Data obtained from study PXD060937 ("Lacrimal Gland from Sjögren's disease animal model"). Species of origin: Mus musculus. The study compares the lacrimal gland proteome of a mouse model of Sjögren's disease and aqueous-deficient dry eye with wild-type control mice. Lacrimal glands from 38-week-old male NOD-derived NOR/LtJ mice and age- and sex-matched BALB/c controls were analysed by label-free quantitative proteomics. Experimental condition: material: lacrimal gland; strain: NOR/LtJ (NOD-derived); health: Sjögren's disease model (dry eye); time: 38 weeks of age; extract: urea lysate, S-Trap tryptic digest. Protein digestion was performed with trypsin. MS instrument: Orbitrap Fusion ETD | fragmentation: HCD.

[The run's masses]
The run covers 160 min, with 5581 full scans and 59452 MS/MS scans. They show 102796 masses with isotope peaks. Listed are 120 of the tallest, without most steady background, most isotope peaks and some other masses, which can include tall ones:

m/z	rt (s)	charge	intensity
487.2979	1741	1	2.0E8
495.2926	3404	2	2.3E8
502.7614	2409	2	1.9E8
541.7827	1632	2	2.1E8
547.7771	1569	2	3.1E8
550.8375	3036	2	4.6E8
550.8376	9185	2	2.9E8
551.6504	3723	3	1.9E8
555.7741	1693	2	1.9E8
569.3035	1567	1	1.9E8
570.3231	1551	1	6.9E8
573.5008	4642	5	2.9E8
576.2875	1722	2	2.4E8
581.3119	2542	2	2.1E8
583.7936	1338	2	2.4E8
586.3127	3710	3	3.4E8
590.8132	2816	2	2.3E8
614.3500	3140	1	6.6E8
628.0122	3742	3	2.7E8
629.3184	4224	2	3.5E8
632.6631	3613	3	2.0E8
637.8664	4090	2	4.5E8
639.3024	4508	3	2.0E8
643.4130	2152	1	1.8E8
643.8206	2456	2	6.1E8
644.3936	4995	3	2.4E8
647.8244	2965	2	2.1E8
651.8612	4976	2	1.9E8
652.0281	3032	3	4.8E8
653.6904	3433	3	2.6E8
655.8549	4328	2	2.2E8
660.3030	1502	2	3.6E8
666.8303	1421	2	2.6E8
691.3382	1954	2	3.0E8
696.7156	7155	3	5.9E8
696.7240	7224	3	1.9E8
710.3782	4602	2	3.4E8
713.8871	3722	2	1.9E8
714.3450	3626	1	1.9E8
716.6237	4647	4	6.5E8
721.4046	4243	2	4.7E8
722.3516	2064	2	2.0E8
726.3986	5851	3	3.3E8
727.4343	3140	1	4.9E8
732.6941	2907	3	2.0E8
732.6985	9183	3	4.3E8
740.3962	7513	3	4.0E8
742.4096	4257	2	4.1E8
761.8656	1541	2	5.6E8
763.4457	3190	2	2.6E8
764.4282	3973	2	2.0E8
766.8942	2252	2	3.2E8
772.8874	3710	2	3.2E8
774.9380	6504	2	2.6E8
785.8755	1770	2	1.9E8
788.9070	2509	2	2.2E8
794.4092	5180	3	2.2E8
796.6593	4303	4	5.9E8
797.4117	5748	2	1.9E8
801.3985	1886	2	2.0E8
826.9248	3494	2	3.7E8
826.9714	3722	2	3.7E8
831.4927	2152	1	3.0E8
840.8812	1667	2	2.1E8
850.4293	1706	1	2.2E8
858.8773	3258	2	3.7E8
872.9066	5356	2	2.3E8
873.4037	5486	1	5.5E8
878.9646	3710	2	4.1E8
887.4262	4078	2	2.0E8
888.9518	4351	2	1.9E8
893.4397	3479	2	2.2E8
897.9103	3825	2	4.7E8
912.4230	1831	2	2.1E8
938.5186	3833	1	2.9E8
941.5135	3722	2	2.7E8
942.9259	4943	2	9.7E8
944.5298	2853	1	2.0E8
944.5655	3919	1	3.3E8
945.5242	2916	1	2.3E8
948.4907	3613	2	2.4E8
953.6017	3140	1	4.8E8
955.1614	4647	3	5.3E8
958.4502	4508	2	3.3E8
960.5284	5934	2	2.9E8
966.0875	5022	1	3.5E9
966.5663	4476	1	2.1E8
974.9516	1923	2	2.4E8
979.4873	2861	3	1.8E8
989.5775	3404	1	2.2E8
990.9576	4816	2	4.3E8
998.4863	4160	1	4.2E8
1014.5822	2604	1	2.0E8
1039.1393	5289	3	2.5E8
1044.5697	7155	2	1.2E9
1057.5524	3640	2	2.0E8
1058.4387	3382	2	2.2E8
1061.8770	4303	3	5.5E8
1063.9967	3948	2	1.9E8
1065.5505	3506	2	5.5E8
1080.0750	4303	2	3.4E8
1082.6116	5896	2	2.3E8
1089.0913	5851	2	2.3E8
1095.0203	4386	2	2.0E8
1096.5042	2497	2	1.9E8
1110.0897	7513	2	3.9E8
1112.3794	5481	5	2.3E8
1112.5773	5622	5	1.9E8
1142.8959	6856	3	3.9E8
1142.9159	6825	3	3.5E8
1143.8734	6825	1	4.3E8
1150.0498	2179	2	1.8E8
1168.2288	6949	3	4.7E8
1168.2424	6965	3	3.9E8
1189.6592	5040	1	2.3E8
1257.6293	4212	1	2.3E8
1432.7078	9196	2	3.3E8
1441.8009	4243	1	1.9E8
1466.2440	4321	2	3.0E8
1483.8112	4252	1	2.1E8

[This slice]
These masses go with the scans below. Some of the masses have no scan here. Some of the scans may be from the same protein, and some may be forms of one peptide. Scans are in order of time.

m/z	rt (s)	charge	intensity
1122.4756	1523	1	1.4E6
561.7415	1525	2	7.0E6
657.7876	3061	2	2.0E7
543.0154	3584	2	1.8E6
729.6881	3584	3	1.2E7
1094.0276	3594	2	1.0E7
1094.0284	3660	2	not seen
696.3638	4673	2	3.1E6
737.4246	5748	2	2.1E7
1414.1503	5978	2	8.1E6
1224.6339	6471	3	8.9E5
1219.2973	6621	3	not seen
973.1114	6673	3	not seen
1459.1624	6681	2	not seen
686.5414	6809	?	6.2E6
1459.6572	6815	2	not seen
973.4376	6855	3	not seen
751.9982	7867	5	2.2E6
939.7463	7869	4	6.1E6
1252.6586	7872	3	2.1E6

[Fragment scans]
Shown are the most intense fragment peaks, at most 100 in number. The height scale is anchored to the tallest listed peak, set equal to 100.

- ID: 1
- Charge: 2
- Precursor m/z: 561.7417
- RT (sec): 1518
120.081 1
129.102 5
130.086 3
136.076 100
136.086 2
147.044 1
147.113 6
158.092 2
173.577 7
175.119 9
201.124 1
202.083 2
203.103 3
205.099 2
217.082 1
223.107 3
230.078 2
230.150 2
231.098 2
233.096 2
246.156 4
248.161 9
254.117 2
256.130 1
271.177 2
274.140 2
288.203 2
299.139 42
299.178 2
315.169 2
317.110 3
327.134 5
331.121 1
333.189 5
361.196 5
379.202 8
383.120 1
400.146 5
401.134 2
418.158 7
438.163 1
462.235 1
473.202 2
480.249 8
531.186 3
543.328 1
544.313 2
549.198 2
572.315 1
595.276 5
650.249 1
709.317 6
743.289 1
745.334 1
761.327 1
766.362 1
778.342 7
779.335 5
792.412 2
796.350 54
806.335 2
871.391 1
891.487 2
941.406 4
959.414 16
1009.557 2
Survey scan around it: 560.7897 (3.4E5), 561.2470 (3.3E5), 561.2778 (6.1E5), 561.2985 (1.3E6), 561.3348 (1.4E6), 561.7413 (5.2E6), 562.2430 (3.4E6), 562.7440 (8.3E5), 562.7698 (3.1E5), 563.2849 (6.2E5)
Matched peaks: y1 = 147.113, y2 = 248.161, y3 = 379.202, y4 = 480.249, y5 = 595.276, y6 = 709.317, y7 = 796.350, y8 = 959.414, b2 = 327.134, y1-H2O = 129.102, y1-NH3 = 130.086, y2-H2O = 230.150, y4-H2O = 462.235, y7-H2O = 778.342, y8-H2O = 941.406, a2 = 299.139, internal-SN = 202.083, internal-TM-CO = 205.099, internal-DT = 217.082, internal-ND = 230.078, internal-TM = 233.096, internal-SND = 317.110, internal-SNDT = 418.158, Imm-Y = 136.076
Top candidate: YYSNDTMTK
Reliability: confident, 99%

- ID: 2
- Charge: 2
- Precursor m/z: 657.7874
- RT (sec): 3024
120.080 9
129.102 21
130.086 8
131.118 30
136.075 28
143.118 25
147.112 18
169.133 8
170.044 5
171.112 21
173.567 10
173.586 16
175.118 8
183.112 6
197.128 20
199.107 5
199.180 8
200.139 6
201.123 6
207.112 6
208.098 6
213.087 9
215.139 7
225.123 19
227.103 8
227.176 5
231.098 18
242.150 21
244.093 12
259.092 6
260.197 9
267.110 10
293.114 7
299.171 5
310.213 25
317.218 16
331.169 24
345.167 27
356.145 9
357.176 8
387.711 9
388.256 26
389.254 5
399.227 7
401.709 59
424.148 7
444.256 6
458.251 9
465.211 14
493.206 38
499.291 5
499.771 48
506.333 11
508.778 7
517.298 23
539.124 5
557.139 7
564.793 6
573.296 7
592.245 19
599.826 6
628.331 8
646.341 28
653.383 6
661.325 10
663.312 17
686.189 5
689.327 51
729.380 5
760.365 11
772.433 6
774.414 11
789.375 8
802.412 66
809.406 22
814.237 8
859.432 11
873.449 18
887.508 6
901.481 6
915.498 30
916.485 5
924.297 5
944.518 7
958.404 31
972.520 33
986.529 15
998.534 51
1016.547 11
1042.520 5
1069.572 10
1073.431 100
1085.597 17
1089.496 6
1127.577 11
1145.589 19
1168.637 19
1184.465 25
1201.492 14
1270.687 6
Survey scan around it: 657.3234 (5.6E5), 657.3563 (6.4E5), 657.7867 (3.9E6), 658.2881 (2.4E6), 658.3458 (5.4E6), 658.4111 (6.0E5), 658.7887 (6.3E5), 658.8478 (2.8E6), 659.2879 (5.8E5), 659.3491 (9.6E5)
Matched peaks: y1 = 147.112, y2 = 260.197, y3 = 317.218, y4 = 388.256, y5 = 517.298, y6 = 646.341, y7 = 809.406, y8 = 958.404, y9 = 1073.431, y10 = 1201.492, b2 = 242.150, b3 = 357.176, y1-H2O = 129.102, y1-NH3 = 130.086, y5-H2O = 499.291, y6-H2O = 628.331, y10-NH3 = 1184.465, y10-H2O++ = 592.245, b2-NH3 = 225.123, internal-DC[Methylthio]YE = 557.139, Imm-Y = 136.075
Top candidate: IQDC[Methylthio]YEEAGLK
Reliability: confident, 99%

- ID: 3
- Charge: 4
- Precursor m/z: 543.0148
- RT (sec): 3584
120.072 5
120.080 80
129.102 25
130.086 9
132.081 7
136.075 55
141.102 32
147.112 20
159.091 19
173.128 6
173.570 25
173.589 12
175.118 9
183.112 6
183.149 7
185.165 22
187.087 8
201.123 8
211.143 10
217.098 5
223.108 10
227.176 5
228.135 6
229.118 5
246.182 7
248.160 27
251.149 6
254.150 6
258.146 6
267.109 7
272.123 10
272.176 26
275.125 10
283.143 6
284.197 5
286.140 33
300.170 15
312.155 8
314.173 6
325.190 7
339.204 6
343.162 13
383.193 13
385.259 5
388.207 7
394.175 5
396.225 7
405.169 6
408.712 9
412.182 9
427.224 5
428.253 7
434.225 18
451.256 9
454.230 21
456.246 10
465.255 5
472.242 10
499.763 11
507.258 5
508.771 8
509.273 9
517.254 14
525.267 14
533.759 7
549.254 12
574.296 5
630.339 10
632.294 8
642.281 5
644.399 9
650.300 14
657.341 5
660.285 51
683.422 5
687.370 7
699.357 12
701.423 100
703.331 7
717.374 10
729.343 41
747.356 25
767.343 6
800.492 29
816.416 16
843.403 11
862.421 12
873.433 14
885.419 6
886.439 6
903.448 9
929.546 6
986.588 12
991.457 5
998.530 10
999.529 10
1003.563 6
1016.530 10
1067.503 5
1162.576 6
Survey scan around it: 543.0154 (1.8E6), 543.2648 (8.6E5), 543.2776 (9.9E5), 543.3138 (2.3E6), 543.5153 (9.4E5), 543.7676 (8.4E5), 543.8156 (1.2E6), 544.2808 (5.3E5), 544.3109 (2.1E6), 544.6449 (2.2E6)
Matched peaks: none made
Top candidate: none found

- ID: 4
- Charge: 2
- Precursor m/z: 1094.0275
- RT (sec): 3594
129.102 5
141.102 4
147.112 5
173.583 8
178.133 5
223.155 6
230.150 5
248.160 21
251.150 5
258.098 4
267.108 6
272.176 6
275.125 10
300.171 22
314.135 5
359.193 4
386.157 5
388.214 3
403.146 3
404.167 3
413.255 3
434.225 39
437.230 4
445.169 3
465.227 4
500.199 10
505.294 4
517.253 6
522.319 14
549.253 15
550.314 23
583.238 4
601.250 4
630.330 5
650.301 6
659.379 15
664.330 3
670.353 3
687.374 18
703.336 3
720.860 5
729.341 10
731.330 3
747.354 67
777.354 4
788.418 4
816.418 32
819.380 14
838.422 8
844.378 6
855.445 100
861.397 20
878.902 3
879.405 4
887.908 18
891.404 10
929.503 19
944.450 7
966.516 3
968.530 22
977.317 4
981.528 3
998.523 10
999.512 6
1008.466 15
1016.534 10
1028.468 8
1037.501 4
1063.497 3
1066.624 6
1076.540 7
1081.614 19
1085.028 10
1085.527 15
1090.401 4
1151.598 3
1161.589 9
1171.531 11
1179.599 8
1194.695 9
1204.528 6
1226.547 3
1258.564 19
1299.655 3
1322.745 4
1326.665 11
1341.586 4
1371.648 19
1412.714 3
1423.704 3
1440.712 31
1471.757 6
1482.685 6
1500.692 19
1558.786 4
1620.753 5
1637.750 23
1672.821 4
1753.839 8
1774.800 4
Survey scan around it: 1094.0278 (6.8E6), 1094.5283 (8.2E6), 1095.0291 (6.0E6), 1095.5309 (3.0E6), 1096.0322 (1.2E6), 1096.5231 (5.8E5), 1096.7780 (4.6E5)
Matched peaks: y1 = 147.112, y2 = 248.160, y4 = 434.225, y5 = 549.253, y6 = 650.301, y7 = 747.354, y8 = 861.397, y9 = 1008.466, y10 = 1171.531, y11 = 1258.564, y12 = 1371.648, y13 = 1500.692, y14 = 1637.750, y14++ = 819.380, y15 = 1774.800, y15++ = 887.908, y16++ = 944.450, b2 = 300.171, b3 = 413.255, b4 = 550.314, b5 = 687.374, b6 = 816.418, b7 = 929.503, b8 = 1016.534, b9 = 1179.599, b10 = 1326.665, b11 = 1440.712, b11++ = 720.860, b14 = 1753.839, y1-H2O = 129.102, y2-H2O = 230.150, y3-H2O = 359.193, y7-H2O = 729.341, y8-NH3 = 844.378, y13-H2O = 1482.685, y15-H2O++ = 878.902, b8-H2O = 998.523, b9-H2O = 1161.589, a2 = 272.176, a4 = 522.319, a5 = 659.379, a6 = 788.418, a9 = 1151.598, a11 = 1412.714, prec-H2O++ = 1085.028, prec-NH3++ = 1085.527, internal-LH-CO = 223.155, internal-LH = 251.150, internal-HE = 267.108, internal-HH = 275.125, internal-PTD = 314.135, internal-HHE-H2O = 386.157, internal-TDGE = 403.146, internal-HHE = 404.167, internal-WLH = 437.230, internal-PTDGE = 500.199, internal-LHHE = 517.253, internal-PTDGET = 601.250, y15-H2O++ M+1 = 879.405
Top candidate: LWLHHELSYFNPTDGETK
Reliability: confident, 99%

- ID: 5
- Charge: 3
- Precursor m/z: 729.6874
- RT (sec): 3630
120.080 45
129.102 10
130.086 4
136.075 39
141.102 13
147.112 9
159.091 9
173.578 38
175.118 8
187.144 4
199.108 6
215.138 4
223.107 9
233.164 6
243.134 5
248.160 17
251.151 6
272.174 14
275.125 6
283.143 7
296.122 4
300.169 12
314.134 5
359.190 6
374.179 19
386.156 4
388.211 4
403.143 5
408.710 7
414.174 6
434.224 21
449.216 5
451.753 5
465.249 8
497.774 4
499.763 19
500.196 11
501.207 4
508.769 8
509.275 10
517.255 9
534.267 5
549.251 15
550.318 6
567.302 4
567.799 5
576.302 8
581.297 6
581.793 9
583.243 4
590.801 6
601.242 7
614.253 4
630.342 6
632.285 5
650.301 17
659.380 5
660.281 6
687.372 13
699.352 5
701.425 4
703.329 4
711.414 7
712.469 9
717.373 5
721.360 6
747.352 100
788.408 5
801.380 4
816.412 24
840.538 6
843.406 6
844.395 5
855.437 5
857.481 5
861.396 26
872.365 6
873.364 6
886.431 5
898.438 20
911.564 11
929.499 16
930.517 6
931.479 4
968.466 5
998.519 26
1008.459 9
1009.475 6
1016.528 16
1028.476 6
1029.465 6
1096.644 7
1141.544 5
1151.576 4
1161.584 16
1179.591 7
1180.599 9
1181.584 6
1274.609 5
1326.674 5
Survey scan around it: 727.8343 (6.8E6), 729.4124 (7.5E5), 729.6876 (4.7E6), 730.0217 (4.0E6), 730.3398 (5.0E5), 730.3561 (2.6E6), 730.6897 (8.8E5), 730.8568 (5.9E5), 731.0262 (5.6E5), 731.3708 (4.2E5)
The same neutral mass as scan 4, in a different charge state. Recurring here: scan 4's y1, y2, y4, y5, y6, y7, y8 and y9.
Matched peaks: y1 = 147.112, y2 = 248.160, y4 = 434.224, y5 = 549.251, y5++ = 275.125, y6 = 650.301, y7 = 747.352, y7++ = 374.179, y8 = 861.396, y9 = 1008.459, b2 = 300.169, b4 = 550.318, b5 = 687.372, b6 = 816.412, b6++ = 408.710, b7 = 929.499, b7++ = 465.249, b8 = 1016.528, b8++ = 508.769, b9 = 1179.591, b10 = 1326.674, y1-H2O = 129.102, y1-NH3 = 130.086, y3-H2O = 359.190, y6-H2O = 632.285, y17-H2O++ = 1028.476, b8-H2O = 998.519, b8-H2O++ = 499.763, b9-H2O = 1161.584, b9-H2O++ = 581.297, a2 = 272.174, a5 = 659.380, internal-PT = 199.108, internal-EL-CO = 215.138, internal-EL = 243.134, internal-LH = 251.151, internal-PTD-H2O = 296.122, internal-PTD = 314.134, internal-LHH = 388.211, internal-TDGE = 403.143, internal-PTDGE = 500.196, internal-PTDGET = 601.242, Imm-F = 120.080, Imm-Y = 136.075, Imm-W = 159.091, b8++ M+1 = 509.275, b9 M+1 = 1180.599
Top candidate: LWLHHELSYFNPTDGETK
Reliability: confident, 99%

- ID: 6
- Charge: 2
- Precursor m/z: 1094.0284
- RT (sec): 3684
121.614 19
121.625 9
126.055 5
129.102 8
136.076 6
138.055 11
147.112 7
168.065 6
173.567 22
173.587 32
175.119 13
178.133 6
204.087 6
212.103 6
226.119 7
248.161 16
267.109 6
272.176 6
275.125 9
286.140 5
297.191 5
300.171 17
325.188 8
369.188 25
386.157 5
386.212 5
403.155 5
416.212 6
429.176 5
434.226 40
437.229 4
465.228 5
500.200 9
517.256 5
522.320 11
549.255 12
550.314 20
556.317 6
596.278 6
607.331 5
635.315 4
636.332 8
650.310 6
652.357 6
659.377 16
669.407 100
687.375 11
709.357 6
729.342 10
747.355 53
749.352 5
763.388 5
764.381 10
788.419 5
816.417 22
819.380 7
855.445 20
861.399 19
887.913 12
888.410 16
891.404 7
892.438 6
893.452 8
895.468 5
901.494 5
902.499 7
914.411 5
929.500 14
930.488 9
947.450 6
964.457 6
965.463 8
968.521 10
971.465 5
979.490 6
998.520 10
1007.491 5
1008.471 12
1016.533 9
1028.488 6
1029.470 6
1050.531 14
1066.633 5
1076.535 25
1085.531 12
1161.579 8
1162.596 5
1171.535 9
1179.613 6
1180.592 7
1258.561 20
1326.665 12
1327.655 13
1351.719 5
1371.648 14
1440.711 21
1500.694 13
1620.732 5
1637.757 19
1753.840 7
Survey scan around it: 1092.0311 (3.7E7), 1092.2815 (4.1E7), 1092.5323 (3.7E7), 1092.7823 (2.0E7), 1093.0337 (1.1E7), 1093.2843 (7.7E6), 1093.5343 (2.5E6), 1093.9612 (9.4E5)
The same precursor as scan 4, but 2 min later. The peaks in common include that scan's y9, y10, y11, y12, y13, y14, y14++ and y15++.
Matched peaks: y1 = 147.112, y2 = 248.161, y4 = 434.226, y5 = 549.255, y6 = 650.310, y7 = 747.355, y8 = 861.399, y9 = 1008.471, y10 = 1171.535, y11 = 1258.561, y12 = 1371.648, y13 = 1500.694, y14 = 1637.757, y14++ = 819.380, y15++ = 887.913, b2 = 300.171, b4 = 550.314, b5 = 687.375, b6 = 816.417, b7 = 929.500, b8 = 1016.533, b9 = 1179.613, b10 = 1326.665, b11 = 1440.711, b14 = 1753.840, y1-H2O = 129.102, y4-H2O = 416.212, y7-H2O = 729.342, y14-NH3 = 1620.732, y17-H2O++ = 1028.488, b8-H2O = 998.520, b9-H2O = 1161.579, a2 = 272.176, a4 = 522.320, a5 = 659.377, a6 = 788.419, prec-NH3++ = 1085.531, internal-NP = 212.103, internal-HE = 267.109, internal-HH = 275.125, internal-WLH = 437.229, internal-PTDGE = 500.200, internal-LHHE = 517.256, Imm-Y = 136.076, y15++ M+1 = 888.410
Top candidate: LWLHHELSYFNPTDGETK
Reliability: confident, 99%

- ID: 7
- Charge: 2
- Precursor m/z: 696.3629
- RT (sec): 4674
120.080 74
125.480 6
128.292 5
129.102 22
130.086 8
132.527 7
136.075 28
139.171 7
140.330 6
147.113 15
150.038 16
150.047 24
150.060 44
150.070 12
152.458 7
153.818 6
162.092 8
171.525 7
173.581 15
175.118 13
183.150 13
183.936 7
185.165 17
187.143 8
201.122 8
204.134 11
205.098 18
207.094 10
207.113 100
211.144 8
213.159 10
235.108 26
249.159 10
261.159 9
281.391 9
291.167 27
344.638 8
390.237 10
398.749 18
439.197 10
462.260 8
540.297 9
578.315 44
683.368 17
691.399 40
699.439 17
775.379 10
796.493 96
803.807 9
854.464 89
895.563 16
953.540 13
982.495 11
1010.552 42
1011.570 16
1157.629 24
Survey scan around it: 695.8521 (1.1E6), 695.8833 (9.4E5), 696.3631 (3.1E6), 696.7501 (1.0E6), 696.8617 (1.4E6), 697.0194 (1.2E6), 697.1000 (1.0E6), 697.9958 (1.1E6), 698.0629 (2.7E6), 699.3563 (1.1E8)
Matched peaks: y1 = 147.113, y2 = 204.134, y3 = 291.167, y4 = 390.237, y6 = 578.315, y7 = 691.399, y8 = 854.464, y9 = 953.540, y10 = 1010.552, y11 = 1157.629, b2 = 235.108, b4 = 439.197, y1-H2O = 129.102, y1-NH3 = 130.086, a2 = 207.113, internal-LS = 201.122, internal-FG = 205.098, Imm-F = 120.080, Imm-Y = 136.075
Top candidate: SFFGVYLSTVSGK
Reliability: confident, 99%

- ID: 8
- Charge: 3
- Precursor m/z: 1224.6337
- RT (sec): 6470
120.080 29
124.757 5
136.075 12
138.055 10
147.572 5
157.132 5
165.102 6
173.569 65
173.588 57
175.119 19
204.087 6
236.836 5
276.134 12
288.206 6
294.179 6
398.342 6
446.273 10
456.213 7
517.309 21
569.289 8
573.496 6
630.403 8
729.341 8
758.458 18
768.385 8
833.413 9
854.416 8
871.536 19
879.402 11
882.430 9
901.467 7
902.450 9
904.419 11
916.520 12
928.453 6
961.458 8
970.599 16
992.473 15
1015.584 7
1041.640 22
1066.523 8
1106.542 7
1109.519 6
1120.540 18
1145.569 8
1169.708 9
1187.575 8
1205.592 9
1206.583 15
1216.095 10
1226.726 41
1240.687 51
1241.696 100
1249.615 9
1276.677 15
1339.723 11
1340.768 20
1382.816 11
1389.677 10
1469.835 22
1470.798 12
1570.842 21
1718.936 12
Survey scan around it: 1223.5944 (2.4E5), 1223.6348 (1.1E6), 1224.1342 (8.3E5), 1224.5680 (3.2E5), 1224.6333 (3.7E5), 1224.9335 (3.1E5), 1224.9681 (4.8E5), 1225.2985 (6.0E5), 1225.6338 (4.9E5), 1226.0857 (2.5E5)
Matched peaks: y1 = 175.119, y2 = 288.206, y4 = 446.273, y5 = 517.309, y6 = 630.403, y7 = 758.458, y8 = 871.536, y9 = 970.599, y10 = 1041.640, y11 = 1169.708, y12 = 1226.726, y14 = 1382.816, y15 = 1469.835, y26++ = 1276.677, b7 = 879.402, b8 = 992.473, b9 = 1120.540, internal-PGDSV = 456.213, Imm-F = 120.080
Top candidate: M[Oxidation]LVDFEQLQPGDSVIQNASNSGVGQAVIQIASALR
Reliability: probable, 90%

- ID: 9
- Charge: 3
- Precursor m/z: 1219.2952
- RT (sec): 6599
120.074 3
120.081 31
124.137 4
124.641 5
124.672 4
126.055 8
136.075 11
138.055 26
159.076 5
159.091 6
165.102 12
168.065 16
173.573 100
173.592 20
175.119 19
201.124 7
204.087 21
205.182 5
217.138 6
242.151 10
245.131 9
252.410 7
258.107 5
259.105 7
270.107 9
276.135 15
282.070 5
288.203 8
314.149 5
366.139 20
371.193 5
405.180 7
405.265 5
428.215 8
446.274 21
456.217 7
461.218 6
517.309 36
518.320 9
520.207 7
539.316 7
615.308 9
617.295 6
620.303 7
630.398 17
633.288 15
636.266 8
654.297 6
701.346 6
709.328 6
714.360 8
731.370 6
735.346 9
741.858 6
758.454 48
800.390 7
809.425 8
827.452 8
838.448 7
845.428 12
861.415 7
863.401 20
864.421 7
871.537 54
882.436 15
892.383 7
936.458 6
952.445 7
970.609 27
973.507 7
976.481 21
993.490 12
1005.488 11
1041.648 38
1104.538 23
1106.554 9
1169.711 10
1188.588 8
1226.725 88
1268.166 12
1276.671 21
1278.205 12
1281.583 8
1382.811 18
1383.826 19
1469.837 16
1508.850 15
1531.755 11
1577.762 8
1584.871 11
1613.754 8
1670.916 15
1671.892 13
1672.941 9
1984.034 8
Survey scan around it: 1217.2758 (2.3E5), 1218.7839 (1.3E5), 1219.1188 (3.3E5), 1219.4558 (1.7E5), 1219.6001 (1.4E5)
Relative to scan 8, this peptide measures about 16.02 Da lighter. Shared peaks include that scan's y8, y9, y10, y11, y12, y14, y15 and y26++. Moved by the same mass: scan 8's b7 to 863.401, b9 to 1104.538.
Matched peaks: y1 = 175.119, y2 = 288.203, y4 = 446.274, y5 = 517.309, y6 = 630.398, y7 = 758.454, y8 = 871.537, y9 = 970.609, y10 = 1041.648, y11 = 1169.711, y12 = 1226.725, y14 = 1382.811, y15 = 1469.837, y17 = 1670.916, y20 = 1984.034, y26++ = 1276.671, b2 = 245.131, b6 = 735.346, b7 = 863.401, b8 = 976.481, b9 = 1104.538, y17-NH3++ = 827.452, y26-NH3++ = 1268.166, a2 = 217.138, internal-AS = 159.076, internal-QL = 242.151, internal-EQ = 258.107, internal-NSG = 259.105, internal-PGD = 270.107, internal-EQL = 371.193, internal-FEQ = 405.180, internal-DFEQ = 520.207, Imm-F = 120.081, y14 M+1 = 1383.826
Top candidate: MLVDFEQLQPGDSVIQNASNSGVGQAVIQIASALR
Reliability: confident, 99%

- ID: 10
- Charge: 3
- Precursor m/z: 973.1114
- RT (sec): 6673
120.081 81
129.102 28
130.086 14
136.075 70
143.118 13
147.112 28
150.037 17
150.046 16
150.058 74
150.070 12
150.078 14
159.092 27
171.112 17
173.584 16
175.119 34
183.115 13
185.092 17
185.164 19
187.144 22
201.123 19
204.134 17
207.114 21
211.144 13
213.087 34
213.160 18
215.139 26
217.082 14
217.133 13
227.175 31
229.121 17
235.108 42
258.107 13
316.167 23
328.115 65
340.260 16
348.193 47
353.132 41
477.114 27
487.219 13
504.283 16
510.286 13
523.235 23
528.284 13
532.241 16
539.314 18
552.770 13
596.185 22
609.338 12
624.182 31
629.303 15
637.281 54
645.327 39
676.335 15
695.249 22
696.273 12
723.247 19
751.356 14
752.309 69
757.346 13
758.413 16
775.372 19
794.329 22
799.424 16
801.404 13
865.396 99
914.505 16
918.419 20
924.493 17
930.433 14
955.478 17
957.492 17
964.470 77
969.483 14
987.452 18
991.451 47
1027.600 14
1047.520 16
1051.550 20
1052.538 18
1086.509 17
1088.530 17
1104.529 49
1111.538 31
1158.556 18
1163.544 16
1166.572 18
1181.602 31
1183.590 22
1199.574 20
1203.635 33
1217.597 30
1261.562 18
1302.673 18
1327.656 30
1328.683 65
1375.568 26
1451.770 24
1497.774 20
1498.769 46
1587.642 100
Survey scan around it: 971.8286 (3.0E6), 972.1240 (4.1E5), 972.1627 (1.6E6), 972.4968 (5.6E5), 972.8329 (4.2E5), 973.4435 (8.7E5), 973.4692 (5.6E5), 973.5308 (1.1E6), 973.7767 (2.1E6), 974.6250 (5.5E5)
Matched peaks: y1 = 147.112, y2 = 204.134, y3 = 353.132, y5 = 523.235, y6 = 637.281, y7 = 752.309, y8 = 865.396, y9 = 964.470, y10 = 1111.538, y12 = 1375.568, y14 = 1587.642, y14++ = 794.329, b2 = 171.112, b8 = 775.372, b10 = 991.451, b11 = 1104.529, b12 = 1217.597, y1-H2O = 129.102, y1-NH3 = 130.086, b8-H2O = 757.346, b11-H2O = 1086.509, b12-H2O = 1199.574, a2 = 143.118, internal-PFA = 316.167, internal-PDD = 328.115, internal-LLI = 340.260, internal-PDDC[Methylthio] = 477.114, internal-PFASE = 532.241, internal-PDDC[Methylthio]F = 624.182, internal-PFASEL = 645.327, Imm-F = 120.081
Top candidate: VADSSPFASELLIPDDC[Methylthio]FVLDNGLC[Methylthio]GK
Reliability: confident, 99%

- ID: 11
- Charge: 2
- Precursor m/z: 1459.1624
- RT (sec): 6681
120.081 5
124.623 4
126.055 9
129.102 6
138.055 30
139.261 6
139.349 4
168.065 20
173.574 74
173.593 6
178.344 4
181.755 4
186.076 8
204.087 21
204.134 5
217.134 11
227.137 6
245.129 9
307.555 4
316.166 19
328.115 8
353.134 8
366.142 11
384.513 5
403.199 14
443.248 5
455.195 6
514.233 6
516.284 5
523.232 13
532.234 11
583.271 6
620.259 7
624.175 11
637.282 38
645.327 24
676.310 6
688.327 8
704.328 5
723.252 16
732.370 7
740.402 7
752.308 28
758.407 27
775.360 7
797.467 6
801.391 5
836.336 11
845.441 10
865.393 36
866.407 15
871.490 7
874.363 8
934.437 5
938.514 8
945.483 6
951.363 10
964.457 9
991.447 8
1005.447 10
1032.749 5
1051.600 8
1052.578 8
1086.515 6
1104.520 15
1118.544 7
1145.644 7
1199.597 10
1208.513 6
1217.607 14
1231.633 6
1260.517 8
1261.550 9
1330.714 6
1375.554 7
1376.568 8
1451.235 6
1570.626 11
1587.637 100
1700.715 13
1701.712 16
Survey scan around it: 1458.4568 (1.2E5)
Same neutral mass as scan 10, in a different charge state and at about the same time. The peaks in common include scan 10's y3, y5, y6, y7, y8, y9, y12 and y14.
Matched peaks: y2 = 204.134, y3 = 353.134, y5 = 523.232, y6 = 637.282, y7 = 752.308, y8 = 865.393, y9 = 964.457, y11 = 1260.517, y12 = 1375.554, y14 = 1587.637, y15 = 1700.715, b7 = 704.328, b8 = 775.360, b10 = 991.447, b11 = 1104.520, b12 = 1217.607, y1-H2O = 129.102, y6-NH3 = 620.259, y14-NH3 = 1570.626, b11-H2O = 1086.515, b12-H2O = 1199.597, internal-PFA = 316.166, internal-PDD = 328.115, internal-SPFA = 403.199, internal-SELL = 443.248, internal-PFASEL = 645.327, internal-PDDC[Methylthio]FV = 723.252, Imm-F = 120.081, y12 M+1 = 1376.568, y15 M+1 = 1701.712
Top candidate: VADSSPFASELLIPDDC[Methylthio]FVLDNGLC[Methylthio]GK
Reliability: confident, 99%

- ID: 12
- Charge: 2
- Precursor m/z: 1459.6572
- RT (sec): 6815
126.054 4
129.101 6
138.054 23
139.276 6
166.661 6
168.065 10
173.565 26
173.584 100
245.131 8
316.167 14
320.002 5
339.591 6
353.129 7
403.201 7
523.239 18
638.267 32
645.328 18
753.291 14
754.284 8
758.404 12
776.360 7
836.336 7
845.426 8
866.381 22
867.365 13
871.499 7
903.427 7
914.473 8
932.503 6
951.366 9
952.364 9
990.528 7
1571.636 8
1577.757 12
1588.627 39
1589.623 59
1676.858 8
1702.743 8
Against scan 10, this peptide measures about 0.99 Da heavier. The peaks in common include that scan's y3 and y5. Moved by the same mass: that scan's y6 to 638.267, y7 to 753.291, y8 to 866.381, y14 to 1588.627.
Matched peaks: y3 = 353.129, y5 = 523.239, y6 = 638.267, y7 = 753.291, y8 = 866.381, y14 = 1588.627, internal-PFA = 316.167, internal-SPFA = 403.201, internal-PFASEL = 645.328, y14 M+1 = 1589.623
Top candidate: VADSSPFASELLIPDDC[Methylthio]FVLDN[Deamidated]GLC[Methylthio]GK
Reliability: possible, 60%

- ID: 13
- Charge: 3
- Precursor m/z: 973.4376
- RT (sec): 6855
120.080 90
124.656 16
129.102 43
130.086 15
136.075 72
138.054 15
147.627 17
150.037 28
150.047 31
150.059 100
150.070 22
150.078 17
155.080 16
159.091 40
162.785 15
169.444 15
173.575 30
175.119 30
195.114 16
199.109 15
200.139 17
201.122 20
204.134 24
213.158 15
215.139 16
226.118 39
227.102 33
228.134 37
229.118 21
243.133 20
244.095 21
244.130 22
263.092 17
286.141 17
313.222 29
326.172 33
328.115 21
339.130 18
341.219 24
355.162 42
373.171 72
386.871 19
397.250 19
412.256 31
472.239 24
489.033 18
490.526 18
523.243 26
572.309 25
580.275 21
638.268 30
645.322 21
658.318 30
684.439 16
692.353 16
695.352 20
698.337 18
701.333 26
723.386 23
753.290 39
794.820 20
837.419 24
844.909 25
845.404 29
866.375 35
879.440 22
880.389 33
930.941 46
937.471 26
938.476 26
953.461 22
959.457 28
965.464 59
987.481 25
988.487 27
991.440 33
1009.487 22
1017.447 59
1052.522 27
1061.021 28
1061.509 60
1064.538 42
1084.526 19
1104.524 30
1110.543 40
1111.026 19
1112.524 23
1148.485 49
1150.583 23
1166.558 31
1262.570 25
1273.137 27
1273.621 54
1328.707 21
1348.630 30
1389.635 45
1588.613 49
Relative to scan 10, the neutral mass is about 0.98 Da heavier. Shared peaks include that scan's b10, b11, y2 and y5. Shifted by that mass: that scan's y6 to 638.268, y7 to 753.290, y8 to 866.375, y10 to 1112.524, y14 to 1588.613.
Matched peaks: y2 = 204.134, y5 = 523.243, y6 = 638.268, y7 = 753.290, y8 = 866.375, y10 = 1112.524, y14 = 1588.613, y14++ = 794.820, b3 = 286.141, b4 = 373.171, b10 = 991.440, b11 = 1104.524, y1-H2O = 129.102, y1-NH3 = 130.086, b4-H2O = 355.162, Imm-F = 120.080
Top candidate: VADSSPFASELLIPDDC[Methylthio]FVLDN[Deamidated]GLC[Methylthio]GK
Reliability: probable, 90%

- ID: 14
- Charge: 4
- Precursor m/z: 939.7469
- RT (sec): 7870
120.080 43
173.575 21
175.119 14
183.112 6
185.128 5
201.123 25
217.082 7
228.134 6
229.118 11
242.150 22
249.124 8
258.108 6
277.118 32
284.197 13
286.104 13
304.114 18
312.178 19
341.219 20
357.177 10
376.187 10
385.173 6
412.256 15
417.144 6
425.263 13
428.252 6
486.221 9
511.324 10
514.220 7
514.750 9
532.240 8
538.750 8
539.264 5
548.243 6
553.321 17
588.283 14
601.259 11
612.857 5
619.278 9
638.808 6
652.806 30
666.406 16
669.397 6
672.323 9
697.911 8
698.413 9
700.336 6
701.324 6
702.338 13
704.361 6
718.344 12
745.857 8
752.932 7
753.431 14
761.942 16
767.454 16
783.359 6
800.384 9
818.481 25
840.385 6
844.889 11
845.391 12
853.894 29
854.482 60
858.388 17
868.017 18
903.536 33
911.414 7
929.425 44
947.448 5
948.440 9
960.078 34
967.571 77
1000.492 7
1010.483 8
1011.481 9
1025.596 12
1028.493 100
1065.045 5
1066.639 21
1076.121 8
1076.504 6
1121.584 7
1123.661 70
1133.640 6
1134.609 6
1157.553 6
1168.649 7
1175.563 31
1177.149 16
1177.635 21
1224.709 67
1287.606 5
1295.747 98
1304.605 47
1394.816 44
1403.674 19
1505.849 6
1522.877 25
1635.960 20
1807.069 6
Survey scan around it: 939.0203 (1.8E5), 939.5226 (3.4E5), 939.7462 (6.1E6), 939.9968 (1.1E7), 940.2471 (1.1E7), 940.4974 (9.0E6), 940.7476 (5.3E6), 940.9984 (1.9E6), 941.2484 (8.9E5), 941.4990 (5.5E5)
Matched peaks: y1 = 175.119, y2 = 312.178, y3 = 425.263, y4 = 553.321, y5 = 666.406, y6 = 767.454, y7 = 854.482, y8 = 967.571, y9 = 1066.639, y10 = 1123.661, y11 = 1224.709, y11++ = 612.857, y12 = 1295.747, y13 = 1394.816, y13++ = 697.911, y14 = 1522.877, y14++ = 761.942, y15 = 1635.960, y15++ = 818.481, y16++ = 868.017, y17++ = 903.536, y18++ = 960.078, y19++ = 1025.596, y20++ = 1076.121, y21++ = 1133.640, y22++ = 1177.149, b2 = 229.118, b3 = 357.177, b4 = 486.221, b7 = 858.388, b8 = 929.425, b9 = 1028.493, b9++ = 514.750, b10 = 1175.563, b10++ = 588.283, b11 = 1304.605, b11++ = 652.806, b12 = 1403.674, b12++ = 702.338, b13++ = 745.857, b15++ = 853.894, b18++ = 1011.481, y14-NH3 = 1505.849, y14-H2O++ = 752.932, y14-NH3++ = 753.431, y22-NH3++ = 1168.649, b8-H2O = 911.414, b9-H2O = 1010.483, b10-H2O = 1157.553, b15-H2O++ = 844.889, a2 = 201.123, a9 = 1000.492, internal-IA = 185.128, internal-DT = 217.082, internal-QV = 228.134, internal-LQ = 242.150, internal-FE-CO = 249.124, internal-QE = 258.108, internal-FE = 277.118, internal-IAV = 284.197, internal-SDT-H2O = 286.104, internal-SDT = 304.114, internal-VLQ = 341.219, internal-VFE = 376.187, internal-AVLQ = 412.256, internal-KEAV = 428.252, Imm-F = 120.080, y13++ M+1 = 698.413, b15-H2O++ M+1 = 845.391
Top candidate: DLQEDKEAVFEVSDTMIAVLQVATGVISTLQIHR
Reliability: confident, 99%

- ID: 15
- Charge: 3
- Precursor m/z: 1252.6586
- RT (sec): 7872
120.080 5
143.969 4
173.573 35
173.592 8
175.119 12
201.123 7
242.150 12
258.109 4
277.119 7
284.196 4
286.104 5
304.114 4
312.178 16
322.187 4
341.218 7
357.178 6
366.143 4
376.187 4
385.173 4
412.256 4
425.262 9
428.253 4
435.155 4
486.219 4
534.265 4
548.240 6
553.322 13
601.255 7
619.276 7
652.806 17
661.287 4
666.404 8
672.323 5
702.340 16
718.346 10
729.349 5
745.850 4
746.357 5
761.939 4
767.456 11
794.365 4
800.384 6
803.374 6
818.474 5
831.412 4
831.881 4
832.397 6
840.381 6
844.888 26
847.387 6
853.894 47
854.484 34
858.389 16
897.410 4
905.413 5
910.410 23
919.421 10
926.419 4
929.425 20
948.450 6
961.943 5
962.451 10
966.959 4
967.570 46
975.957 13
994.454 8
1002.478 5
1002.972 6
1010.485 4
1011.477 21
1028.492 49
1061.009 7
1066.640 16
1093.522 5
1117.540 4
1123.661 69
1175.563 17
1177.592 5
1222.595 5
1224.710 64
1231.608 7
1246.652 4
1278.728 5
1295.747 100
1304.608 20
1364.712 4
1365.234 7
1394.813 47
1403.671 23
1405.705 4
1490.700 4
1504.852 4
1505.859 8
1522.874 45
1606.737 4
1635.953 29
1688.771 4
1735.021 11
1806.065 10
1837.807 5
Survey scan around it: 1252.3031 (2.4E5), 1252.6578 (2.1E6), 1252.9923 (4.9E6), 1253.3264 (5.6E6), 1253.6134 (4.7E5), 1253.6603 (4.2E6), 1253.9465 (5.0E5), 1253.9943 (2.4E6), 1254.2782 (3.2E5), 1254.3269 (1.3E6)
The same neutral mass as scan 14, in a different charge state and at about the same time. Recurring here: scan 14's y10, y11, y12, y13, y14, y14++, y15 and y15++.
Matched peaks: y1 = 175.119, y2 = 312.178, y3 = 425.262, y4 = 553.322, y5 = 666.404, y6 = 767.456, y7 = 854.484, y8 = 967.570, y9 = 1066.640, y10 = 1123.661, y11 = 1224.710, y12 = 1295.747, y13 = 1394.813, y14 = 1522.874, y14++ = 761.939, y15 = 1635.953, y15++ = 818.474, y16 = 1735.021, y17 = 1806.065, b3 = 357.178, b4 = 486.219, b5 = 601.255, b6 = 729.349, b7 = 858.389, b8 = 929.425, b9 = 1028.492, b10 = 1175.563, b11 = 1304.608, b11++ = 652.806, b12 = 1403.671, b12++ = 702.340, b13 = 1490.700, b13++ = 745.850, b14++ = 803.374, b15++ = 853.894, b16 = 1837.807, b16++ = 919.421, b17++ = 975.957, b18++ = 1011.477, b19++ = 1061.009, b20++ = 1117.540, y12-NH3 = 1278.728, y14-H2O = 1504.852, y14-NH3 = 1505.859, b7-H2O = 840.381, b9-H2O = 1010.485, b14-H2O++ = 794.365, b15-H2O = 1688.771, b15-H2O++ = 844.888, b16-H2O++ = 910.410, b17-H2O++ = 966.959, b18-H2O++ = 1002.478, b18-NH3++ = 1002.972, b22-NH3++ = 1222.595, a2 = 201.123, prec-H2O+++ = 1246.652, internal-LQ = 242.150, internal-QE = 258.109, internal-FE = 277.119, internal-IAV = 284.196, internal-SDT-H2O = 286.104, internal-SDT = 304.114, internal-VLQ = 341.218, internal-VFE = 376.187, internal-AVLQ = 412.256, internal-KEAV = 428.253, internal-SDTM = 435.155, Imm-F = 120.080, b13++ M+1 = 746.357
Top candidate: DLQEDKEAVFEVSDTMIAVLQVATGVISTLQIHR
Reliability: confident, 99%

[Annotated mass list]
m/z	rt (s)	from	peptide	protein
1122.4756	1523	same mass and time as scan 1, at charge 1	YYSNDTMTK	Scgb2b3
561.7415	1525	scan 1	YYSNDTMTK	Scgb2b3
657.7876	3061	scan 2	IQDC[Methylthio]YEEAGLK	Scgb2b3
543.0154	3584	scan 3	unlabelled	-
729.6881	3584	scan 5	LWLHHELSYFNPTDGETK	Scgb2b3
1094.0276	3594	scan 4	LWLHHELSYFNPTDGETK	Scgb2b3
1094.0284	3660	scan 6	LWLHHELSYFNPTDGETK	Scgb2b3
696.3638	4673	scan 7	SFFGVYLSTVSGK	Scgb2b3
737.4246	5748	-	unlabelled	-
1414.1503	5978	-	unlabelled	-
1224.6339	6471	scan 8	M[Oxidation]LVDFEQLQPGDSVIQNASNSGVGQAVIQIASALR	Mecr
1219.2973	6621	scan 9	MLVDFEQLQPGDSVIQNASNSGVGQAVIQIASALR	Mecr
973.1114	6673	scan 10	VADSSPFASELLIPDDC[Methylthio]FVLDNGLC[Methylthio]GK	Capg
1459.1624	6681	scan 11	VADSSPFASELLIPDDC[Methylthio]FVLDNGLC[Methylthio]GK	Capg
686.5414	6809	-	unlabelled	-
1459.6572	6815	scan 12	VADSSPFASELLIPDDC[Methylthio]FVLDN[Deamidated]GLC[Methylthio]GK (uncertain)	Capg, if the peptide is right
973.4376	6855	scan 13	VADSSPFASELLIPDDC[Methylthio]FVLDN[Deamidated]GLC[Methylthio]GK	Capg
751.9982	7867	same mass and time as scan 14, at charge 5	DLQEDKEAVFEVSDTMIAVLQVATGVISTLQIHR	Asl
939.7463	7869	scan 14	DLQEDKEAVFEVSDTMIAVLQVATGVISTLQIHR	Asl
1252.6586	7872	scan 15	DLQEDKEAVFEVSDTMIAVLQVATGVISTLQIHR	Asl

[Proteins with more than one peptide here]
- Scans 1, 2, 4, 5, 6 and 7: 4 peptides of Androgen-binding protein (Scgb2b3, D2XZ38). These scans cover residues 27-39, 41-58, 63-73 and 94-102 of its 112 residues.